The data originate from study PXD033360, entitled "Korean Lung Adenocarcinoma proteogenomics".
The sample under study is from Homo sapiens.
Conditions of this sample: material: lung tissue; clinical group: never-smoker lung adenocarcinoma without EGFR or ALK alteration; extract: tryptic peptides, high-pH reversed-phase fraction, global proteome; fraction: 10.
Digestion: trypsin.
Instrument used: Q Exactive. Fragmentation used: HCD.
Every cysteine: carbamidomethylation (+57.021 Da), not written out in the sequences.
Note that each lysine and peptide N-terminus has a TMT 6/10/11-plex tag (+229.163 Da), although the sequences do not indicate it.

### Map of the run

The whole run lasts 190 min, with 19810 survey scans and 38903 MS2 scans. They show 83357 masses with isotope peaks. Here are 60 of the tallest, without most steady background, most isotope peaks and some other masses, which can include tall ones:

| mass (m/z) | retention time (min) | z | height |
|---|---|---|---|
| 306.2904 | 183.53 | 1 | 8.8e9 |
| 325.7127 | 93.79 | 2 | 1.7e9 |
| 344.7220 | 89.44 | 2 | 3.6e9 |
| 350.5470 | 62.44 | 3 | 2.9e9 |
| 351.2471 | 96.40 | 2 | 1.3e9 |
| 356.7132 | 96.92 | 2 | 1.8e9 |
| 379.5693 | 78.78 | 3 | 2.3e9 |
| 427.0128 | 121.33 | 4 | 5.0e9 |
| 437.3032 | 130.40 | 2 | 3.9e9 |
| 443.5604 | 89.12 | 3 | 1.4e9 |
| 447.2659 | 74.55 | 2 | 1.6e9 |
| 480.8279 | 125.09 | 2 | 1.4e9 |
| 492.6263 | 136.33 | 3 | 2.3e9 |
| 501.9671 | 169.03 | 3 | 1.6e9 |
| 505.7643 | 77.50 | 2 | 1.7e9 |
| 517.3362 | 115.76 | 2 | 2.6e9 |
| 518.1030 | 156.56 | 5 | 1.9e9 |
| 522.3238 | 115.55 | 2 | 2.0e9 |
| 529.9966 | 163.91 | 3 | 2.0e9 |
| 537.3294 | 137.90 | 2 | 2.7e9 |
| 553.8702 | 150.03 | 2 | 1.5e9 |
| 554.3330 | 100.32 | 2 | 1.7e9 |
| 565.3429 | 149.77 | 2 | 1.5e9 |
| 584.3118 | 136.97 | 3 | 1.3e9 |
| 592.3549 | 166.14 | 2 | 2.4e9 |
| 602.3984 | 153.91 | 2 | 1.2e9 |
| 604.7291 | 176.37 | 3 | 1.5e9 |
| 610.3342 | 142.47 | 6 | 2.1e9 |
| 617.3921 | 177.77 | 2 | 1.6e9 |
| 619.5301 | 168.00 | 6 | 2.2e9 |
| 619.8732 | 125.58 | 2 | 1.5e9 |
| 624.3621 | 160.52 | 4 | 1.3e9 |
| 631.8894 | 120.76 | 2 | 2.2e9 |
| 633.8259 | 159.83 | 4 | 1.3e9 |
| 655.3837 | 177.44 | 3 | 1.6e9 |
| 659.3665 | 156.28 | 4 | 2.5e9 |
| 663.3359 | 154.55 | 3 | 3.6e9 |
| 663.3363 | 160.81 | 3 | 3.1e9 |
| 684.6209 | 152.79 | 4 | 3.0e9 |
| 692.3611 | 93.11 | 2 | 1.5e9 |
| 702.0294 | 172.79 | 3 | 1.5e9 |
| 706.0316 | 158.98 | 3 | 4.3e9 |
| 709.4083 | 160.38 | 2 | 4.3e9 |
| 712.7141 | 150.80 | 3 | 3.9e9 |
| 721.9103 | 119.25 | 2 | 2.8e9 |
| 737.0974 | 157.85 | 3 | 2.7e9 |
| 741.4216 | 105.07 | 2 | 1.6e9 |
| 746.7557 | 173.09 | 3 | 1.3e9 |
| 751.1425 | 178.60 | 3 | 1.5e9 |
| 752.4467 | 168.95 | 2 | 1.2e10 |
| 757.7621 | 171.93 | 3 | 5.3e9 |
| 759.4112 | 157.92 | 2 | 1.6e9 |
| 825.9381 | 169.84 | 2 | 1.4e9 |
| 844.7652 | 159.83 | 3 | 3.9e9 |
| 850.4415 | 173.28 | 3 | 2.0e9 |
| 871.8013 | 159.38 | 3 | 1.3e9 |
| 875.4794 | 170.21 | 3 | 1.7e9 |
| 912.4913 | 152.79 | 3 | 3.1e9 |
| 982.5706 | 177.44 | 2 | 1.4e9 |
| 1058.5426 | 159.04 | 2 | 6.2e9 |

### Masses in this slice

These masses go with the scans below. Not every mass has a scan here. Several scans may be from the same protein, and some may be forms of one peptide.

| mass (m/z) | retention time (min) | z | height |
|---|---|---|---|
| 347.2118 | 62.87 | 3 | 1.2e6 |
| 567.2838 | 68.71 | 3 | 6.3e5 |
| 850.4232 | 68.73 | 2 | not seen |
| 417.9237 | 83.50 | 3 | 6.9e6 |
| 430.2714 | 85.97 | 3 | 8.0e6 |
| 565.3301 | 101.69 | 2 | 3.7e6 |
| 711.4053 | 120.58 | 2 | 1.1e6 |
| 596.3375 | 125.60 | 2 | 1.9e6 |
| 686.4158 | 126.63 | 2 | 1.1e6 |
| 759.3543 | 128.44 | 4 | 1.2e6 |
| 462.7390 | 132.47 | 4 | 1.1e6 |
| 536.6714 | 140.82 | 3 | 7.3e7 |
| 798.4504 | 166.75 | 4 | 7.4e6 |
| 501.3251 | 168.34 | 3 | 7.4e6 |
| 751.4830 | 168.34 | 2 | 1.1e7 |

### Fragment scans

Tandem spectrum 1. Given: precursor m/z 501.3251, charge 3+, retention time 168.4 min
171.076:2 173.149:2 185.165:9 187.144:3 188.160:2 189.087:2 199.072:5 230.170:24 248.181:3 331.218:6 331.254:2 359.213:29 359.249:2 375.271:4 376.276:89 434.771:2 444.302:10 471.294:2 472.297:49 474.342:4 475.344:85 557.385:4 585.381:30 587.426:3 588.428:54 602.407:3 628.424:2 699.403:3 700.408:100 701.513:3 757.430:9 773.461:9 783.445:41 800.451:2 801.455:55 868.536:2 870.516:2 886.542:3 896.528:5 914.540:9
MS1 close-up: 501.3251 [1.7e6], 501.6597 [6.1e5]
Peptide: ELIDTILVK
Assignment confidence: 0.99
From: Baculoviral IAP repeat-containing protein 2 (BIRC2, Q13490) (or a close relative)
Interpreted peaks:
m/z 230.170: cleaved tag
m/z 331.218: a1
m/z 359.213: b1
m/z 359.249: y1-NH3
m/z 376.276: y1
m/z 444.302: a2
m/z 472.297: b2
m/z 475.344: y2
m/z 557.385: a3
m/z 585.381: b3
m/z 588.428: y3
m/z 700.408: b4
m/z 701.513: y4
m/z 773.461: a5
m/z 783.445: b5-H2O
m/z 801.455: b5
m/z 886.542: a6
m/z 896.528: b6-H2O
m/z 914.540: b6

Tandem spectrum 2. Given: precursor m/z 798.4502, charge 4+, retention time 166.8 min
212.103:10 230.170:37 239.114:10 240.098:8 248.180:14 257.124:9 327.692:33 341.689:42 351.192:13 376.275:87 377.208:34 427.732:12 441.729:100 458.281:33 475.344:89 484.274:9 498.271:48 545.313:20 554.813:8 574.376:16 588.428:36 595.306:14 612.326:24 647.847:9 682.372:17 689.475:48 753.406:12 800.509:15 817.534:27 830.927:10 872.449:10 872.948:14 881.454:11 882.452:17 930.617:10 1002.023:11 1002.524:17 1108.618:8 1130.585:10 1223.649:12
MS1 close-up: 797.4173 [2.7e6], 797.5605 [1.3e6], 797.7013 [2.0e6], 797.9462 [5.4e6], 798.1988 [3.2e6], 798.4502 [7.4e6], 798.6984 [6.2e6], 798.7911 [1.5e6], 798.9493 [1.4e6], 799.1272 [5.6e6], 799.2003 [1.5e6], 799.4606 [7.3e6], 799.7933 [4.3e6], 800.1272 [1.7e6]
Peptide: LDSHAELLDATQHTLQQQIQTLVK picked at isotope +2
Assignment confidence: 0.98
From: Arf-GAP with coiled-coil, ANK repeat and PH domain-containing protein 1 (ACAP1, Q15027)
Interpreted peaks:
m/z 230.170: cleaved tag
m/z 239.114: internal HT
m/z 257.124: internal QQ
m/z 341.689: b4^2+
m/z 376.275: y1
m/z 377.208: b5^2+
m/z 441.729: b6^2+
m/z 458.281: b2
m/z 475.344: y2
m/z 498.271: b7^2+
m/z 545.313: b3
m/z 554.813: b8^2+
m/z 588.428: y3
m/z 612.326: b9^2+
m/z 647.847: b10^2+
m/z 682.372: b4
m/z 689.475: y4
m/z 753.406: b5
m/z 800.509: y5-NH3
m/z 817.534: y5
m/z 830.927: b13^2+
m/z 872.449: b14-H2O^2+
m/z 872.948: b14-H2O^2+ isotope
m/z 881.454: b14^2+
m/z 882.452: b6
m/z 930.617: y6
m/z 1002.023: b16^2+
m/z 1002.524: b16^2+ isotope
m/z 1108.618: b8
m/z 1223.649: b9

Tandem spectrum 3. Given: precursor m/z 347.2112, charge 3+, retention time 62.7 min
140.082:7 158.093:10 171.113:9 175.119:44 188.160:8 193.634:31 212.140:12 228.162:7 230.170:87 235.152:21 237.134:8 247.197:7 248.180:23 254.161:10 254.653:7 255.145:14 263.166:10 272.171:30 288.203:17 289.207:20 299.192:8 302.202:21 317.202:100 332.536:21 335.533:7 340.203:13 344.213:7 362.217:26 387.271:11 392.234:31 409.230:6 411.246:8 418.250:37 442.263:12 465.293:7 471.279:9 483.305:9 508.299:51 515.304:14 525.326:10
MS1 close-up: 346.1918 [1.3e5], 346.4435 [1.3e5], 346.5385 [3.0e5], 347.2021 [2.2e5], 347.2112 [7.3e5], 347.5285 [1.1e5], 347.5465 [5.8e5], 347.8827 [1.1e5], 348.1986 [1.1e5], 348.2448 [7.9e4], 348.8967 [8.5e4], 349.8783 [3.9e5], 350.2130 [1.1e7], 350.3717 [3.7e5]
Peptide: SPTPRPR
Assignment confidence: 0.95
From: Beta-parvin (PARVB, Q9HBI1)
Interpreted peaks:
m/z 158.093: y1-NH3
m/z 175.119: y1
m/z 230.170: cleaved tag
m/z 254.161: y2-H2O
m/z 254.653: y4-NH3^2+
m/z 255.145: y2-NH3
m/z 263.166: y4^2+
m/z 272.171: y2
m/z 289.207: a1
m/z 317.202: b1
m/z 362.217: y6^2+
m/z 411.246: y3-NH3
m/z 508.299: y4-NH3
m/z 515.304: b3
m/z 525.326: y4

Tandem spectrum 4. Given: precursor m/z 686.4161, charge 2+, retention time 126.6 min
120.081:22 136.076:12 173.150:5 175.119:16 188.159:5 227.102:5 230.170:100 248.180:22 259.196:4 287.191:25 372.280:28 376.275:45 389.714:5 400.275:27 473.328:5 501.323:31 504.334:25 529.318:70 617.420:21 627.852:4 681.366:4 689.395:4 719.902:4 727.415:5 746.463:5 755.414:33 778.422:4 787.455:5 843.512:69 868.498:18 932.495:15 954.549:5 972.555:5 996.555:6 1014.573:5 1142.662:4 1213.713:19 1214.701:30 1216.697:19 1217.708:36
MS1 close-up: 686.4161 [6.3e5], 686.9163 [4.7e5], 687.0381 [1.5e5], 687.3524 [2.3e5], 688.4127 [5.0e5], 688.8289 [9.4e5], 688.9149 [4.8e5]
Peptide: GLEPEIQK
Assignment confidence: 0.99
From: Centrosomal protein of 131 kDa (CEP131, Q9UPN4)
Interpreted peaks:
m/z 227.102: internal EP
m/z 230.170: cleaved tag
m/z 259.196: a1
m/z 287.191: b1
m/z 372.280: a2
m/z 376.275: y1
m/z 400.275: b2
m/z 501.323: a3
m/z 504.334: y2
m/z 529.318: b3
m/z 617.420: y3
m/z 727.415: a5
m/z 746.463: y4
m/z 755.414: b5
m/z 843.512: y5
m/z 868.498: b6
m/z 954.549: y6-H2O
m/z 972.555: y6
m/z 996.555: b7

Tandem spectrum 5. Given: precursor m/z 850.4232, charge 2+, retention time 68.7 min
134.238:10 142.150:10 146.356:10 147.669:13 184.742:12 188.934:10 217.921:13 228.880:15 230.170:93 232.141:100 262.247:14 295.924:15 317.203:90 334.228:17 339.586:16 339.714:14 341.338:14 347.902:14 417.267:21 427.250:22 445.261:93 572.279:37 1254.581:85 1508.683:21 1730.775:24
Peptide: SQPQSANGQPQDGR picked at isotope +1
Assignment confidence: 0.85
From: Intraflagellar transport protein 140 homolog (IFT140, Q96RY7)
Interpreted peaks:
m/z 230.170: cleaved tag
m/z 232.141: y2
m/z 317.203: b1
m/z 417.267: a2
m/z 427.250: b2-H2O
m/z 445.261: b2
m/z 572.279: y5
m/z 1254.581: y12

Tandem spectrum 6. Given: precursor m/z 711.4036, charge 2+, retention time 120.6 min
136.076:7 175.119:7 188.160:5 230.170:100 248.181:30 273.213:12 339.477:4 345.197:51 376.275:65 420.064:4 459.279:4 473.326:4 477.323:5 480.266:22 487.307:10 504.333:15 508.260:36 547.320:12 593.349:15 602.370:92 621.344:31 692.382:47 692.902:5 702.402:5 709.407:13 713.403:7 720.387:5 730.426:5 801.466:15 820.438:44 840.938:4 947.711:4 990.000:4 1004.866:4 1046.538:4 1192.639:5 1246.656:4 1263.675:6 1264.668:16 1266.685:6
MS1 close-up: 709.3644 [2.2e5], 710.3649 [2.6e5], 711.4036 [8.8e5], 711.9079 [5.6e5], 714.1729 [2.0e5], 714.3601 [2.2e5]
Peptide: DYLAQPEK
Assignment confidence: 0.99
From: NAD-capped RNA hydrolase NUDT12 (NUDT12, Q9BQG2)
Interpreted peaks:
m/z 136.076: imm. Y
m/z 230.170: cleaved tag
m/z 345.197: b1
m/z 376.275: y1
m/z 480.266: a2
m/z 487.307: y2-H2O
m/z 508.260: b2
m/z 593.349: a3
m/z 602.370: y3
m/z 621.344: b3
m/z 692.382: b4
m/z 702.402: precursor-H2O^2+
m/z 713.403: y4-NH3
m/z 730.426: y4
m/z 801.466: y5
m/z 820.438: b5
m/z 1046.538: b7

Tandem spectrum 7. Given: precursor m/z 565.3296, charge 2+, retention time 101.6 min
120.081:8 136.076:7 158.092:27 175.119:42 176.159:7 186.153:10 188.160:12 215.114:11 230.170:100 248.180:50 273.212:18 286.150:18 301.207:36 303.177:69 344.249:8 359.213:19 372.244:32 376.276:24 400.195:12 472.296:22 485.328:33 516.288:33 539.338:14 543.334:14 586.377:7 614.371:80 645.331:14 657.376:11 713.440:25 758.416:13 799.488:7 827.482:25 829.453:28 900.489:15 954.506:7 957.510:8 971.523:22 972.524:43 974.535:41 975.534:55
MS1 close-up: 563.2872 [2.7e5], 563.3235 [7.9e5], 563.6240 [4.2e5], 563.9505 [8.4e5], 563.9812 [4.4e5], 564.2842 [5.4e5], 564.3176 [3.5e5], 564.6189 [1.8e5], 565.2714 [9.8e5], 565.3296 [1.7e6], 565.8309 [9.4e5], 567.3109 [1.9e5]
Peptide: AAIEVNAGR
Assignment confidence: 0.99
From: Actin filament-associated protein 1 (AFAP1, Q8N556)
Interpreted peaks:
m/z 158.092: y1-NH3
m/z 175.119: y1
m/z 215.114: y2-NH3
m/z 230.170: cleaved tag
m/z 273.212: a1
m/z 286.150: y3-NH3
m/z 301.207: b1
m/z 303.177: y3
m/z 344.249: a2
m/z 372.244: b2
m/z 400.195: y4-NH3
m/z 485.328: b3
m/z 516.288: y5
m/z 586.377: a4
m/z 614.371: b4
m/z 645.331: y6
m/z 713.440: b5
m/z 758.416: y7
m/z 799.488: a6
m/z 827.482: b6
m/z 829.453: y8

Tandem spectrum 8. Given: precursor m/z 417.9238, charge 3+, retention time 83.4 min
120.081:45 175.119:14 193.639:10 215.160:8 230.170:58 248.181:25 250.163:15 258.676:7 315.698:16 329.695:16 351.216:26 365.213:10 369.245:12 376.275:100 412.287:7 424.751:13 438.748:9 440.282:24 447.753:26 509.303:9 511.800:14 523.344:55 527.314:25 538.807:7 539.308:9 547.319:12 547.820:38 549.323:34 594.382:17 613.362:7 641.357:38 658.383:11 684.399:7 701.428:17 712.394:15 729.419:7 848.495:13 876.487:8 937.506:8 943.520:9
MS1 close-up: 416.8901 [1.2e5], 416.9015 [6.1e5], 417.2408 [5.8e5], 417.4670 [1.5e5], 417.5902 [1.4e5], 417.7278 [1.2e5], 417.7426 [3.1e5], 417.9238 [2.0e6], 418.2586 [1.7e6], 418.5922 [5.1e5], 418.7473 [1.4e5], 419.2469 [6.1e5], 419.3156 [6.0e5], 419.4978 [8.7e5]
Peptide: RASNAFK
Assignment confidence: 0.98
From: Arf-GAP with coiled-coil, ANK repeat and PH domain-containing protein 1 (ACAP1, Q15027) (or a close relative)
Interpreted peaks:
m/z 120.081: imm. F
m/z 193.639: b1^2+
m/z 230.170: cleaved tag
m/z 329.695: b4^2+
m/z 365.213: b5^2+
m/z 376.275: y1
m/z 438.748: b6^2+
m/z 440.282: b2-NH3
m/z 523.344: y2
m/z 527.314: b3-NH3
m/z 594.382: y3
m/z 641.357: b4-NH3
m/z 658.383: b4
m/z 701.428: a5
m/z 712.394: b5-NH3
m/z 729.419: b5
m/z 848.495: a6
m/z 876.487: b6

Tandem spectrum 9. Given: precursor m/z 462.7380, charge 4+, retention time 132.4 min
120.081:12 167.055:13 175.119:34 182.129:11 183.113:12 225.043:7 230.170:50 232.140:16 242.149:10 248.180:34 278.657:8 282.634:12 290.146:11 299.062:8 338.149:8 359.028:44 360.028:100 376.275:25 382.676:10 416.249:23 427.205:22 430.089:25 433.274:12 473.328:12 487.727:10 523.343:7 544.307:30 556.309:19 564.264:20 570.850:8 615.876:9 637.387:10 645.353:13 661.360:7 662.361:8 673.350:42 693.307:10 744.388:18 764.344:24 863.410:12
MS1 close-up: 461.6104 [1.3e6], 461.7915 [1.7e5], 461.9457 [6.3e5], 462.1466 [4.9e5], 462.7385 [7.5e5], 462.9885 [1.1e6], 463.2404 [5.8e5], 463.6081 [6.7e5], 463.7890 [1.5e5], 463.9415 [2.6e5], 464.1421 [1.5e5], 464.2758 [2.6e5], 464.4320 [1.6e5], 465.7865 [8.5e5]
Peptide: WQEALQVAEHHDR
Assignment confidence: 0.99
From: Intraflagellar transport protein 140 homolog (IFT140, Q96RY7)
Interpreted peaks:
m/z 175.119: y1
m/z 230.170: cleaved tag
m/z 282.634: y4^2+
m/z 290.146: y2
m/z 338.149: y5-H2O^2+
m/z 382.676: y6^2+
m/z 416.249: b1
m/z 427.205: y3
m/z 487.727: y8-NH3^2+
m/z 544.307: b2
m/z 564.264: y4
m/z 645.353: a3
m/z 673.350: b3
m/z 693.307: y5
m/z 744.388: b4
m/z 764.344: y6
m/z 863.410: y7

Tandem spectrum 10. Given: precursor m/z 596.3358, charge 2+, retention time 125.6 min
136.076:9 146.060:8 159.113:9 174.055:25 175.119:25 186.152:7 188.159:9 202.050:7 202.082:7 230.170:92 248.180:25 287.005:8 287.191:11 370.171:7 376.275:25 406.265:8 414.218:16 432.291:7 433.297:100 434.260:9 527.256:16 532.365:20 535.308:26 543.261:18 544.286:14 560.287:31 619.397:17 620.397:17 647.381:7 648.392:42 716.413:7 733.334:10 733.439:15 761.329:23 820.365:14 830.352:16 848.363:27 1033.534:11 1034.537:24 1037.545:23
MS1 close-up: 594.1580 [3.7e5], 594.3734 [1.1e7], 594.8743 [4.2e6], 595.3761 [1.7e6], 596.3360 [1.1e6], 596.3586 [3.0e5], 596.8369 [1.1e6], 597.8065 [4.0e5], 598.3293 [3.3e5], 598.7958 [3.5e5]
Peptide: GFTLPSNAR
Assignment confidence: 0.99
From: Centrosomal protein of 131 kDa (CEP131, Q9UPN4)
Interpreted peaks:
m/z 175.119: y1
m/z 230.170: cleaved tag
m/z 287.191: b1
m/z 406.265: a2
m/z 434.260: b2
m/z 527.256: y5-NH3
m/z 535.308: b3
m/z 544.286: y5
m/z 620.397: a4
m/z 648.392: b4

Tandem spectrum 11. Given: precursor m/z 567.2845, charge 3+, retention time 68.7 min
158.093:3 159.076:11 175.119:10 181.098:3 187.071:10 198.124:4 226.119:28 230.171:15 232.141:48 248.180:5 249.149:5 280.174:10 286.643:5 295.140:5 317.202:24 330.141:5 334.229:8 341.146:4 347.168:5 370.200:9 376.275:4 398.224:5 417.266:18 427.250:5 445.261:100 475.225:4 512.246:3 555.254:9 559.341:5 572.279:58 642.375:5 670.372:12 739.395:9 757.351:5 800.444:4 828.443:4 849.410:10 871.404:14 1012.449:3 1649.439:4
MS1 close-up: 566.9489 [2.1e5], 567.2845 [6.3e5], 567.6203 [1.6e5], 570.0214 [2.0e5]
Peptide: SQPQSANGQPQDGR picked at isotope +1
Assignment confidence: 0.99
From: Intraflagellar transport protein 140 homolog (IFT140, Q96RY7)
Interpreted peaks:
m/z 158.093: y1-NH3
m/z 159.076: internal SA
m/z 175.119: y1
m/z 198.124: internal QP-CO
m/z 226.119: internal QP
m/z 230.171: cleaved tag
m/z 232.141: y2
m/z 286.643: y5^2+
m/z 317.202: b1
m/z 330.141: y3-NH3
m/z 341.146: internal PQD
m/z 347.168: y3
m/z 417.266: a2
m/z 427.250: b2-H2O
m/z 445.261: b2
m/z 475.225: y4
m/z 555.254: y5-NH3
m/z 572.279: y5
m/z 642.375: a4
m/z 670.372: b4
m/z 739.395: b5-H2O
m/z 800.444: a6
m/z 828.443: b6
m/z 871.404: y8
m/z 1012.449: y10-NH3

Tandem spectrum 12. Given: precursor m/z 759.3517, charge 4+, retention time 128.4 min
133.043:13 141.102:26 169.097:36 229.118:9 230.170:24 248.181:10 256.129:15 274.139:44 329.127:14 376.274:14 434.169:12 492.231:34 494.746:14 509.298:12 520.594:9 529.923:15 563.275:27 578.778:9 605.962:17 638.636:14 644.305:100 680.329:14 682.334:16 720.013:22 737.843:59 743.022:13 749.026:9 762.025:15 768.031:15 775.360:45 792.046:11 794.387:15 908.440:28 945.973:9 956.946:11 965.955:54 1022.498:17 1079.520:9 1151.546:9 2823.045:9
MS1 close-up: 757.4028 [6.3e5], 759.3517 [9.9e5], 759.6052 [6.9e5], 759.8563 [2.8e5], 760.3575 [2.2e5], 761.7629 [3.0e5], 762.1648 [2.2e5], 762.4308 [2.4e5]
Peptide: GCNVDGRHPHDIIDDINSGAVECPAS
Assignment confidence: 0.99
From: Large ribosomal subunit protein uL11 (RPL12, P30050)
Interpreted peaks:
m/z 133.043: imm. C(cam)
m/z 141.102: internal PA-CO
m/z 169.097: internal PA
m/z 229.118: internal DI
m/z 230.170: cleaved tag
m/z 256.129: y3-H2O
m/z 274.139: y3
m/z 329.127: internal CPA
m/z 434.169: y4
m/z 492.231: b11^3+
m/z 494.746: b7^2+
m/z 529.923: b12^3+
m/z 563.275: b8^2+
m/z 605.962: b14^3+
m/z 644.305: b15^3+
m/z 680.329: b10^2+
m/z 720.013: b17^3+
m/z 737.843: b11^2+
m/z 749.026: b18^3+
m/z 768.031: b19^3+
m/z 775.360: b5
m/z 794.387: b12^2+
m/z 908.440: b14^2+
m/z 956.946: b15-H2O^2+
m/z 965.955: b15^2+
m/z 1022.498: b16^2+
m/z 1079.520: b17^2+
m/z 1151.546: b19^2+

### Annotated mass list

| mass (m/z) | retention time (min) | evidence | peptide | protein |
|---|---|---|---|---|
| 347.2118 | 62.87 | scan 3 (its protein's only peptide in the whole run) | SPTPRPR | PARVB (rests on one peptide) |
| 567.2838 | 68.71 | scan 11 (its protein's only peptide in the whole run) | SQPQSANGQPQDGR picked at isotope +1 | IFT140 (rests on one peptide) |
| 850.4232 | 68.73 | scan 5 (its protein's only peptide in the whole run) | SQPQSANGQPQDGR picked at isotope +1 | IFT140 (rests on one peptide) |
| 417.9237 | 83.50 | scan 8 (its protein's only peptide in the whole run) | RASNAFK | ACAP1 (or a close relative) (rests on one peptide) |
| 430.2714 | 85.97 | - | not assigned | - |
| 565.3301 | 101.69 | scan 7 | AAIEVNAGR | AFAP1 |
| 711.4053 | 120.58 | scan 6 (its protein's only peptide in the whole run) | DYLAQPEK | NUDT12 (rests on one peptide) |
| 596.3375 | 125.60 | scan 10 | GFTLPSNAR | CEP131 |
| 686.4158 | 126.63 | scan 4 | GLEPEIQK | CEP131 |
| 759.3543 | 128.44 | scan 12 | GCNVDGRHPHDIIDDINSGAVECPAS | RPL12 |
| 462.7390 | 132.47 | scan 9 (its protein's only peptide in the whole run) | WQEALQVAEHHDR | IFT140 (rests on one peptide) |
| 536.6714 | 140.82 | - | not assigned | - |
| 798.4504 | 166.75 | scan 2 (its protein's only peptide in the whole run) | LDSHAELLDATQHTLQQQIQTLVK picked at isotope +2 | ACAP1 (rests on one peptide) |
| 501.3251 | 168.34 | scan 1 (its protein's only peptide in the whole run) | ELIDTILVK | BIRC2 (or a close relative) (rests on one peptide) |
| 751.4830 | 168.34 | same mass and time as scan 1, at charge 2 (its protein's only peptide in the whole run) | ELIDTILVK | BIRC2 (or a close relative) (rests on one peptide) |

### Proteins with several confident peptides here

- Scans 2 and 8: 2 peptides of Arf-GAP with coiled-coil, ANK repeat and PH domain-containing protein 1 (ACAP1, Q15027). These scans cover residues 91-114 and 275-281 of its 740 residues. 1 of the peptides could also come from a close relative.
- Scans 4 and 10: 2 peptides of Centrosomal protein of 131 kDa (CEP131, Q9UPN4). These scans cover residues 135-143 and 710-717 of its 1083 residues.
- Scans 5, 9 and 11: 2 peptides of Intraflagellar transport protein 140 homolog (IFT140, Q96RY7). These scans cover residues 672-685 and 885-897 of its 1462 residues.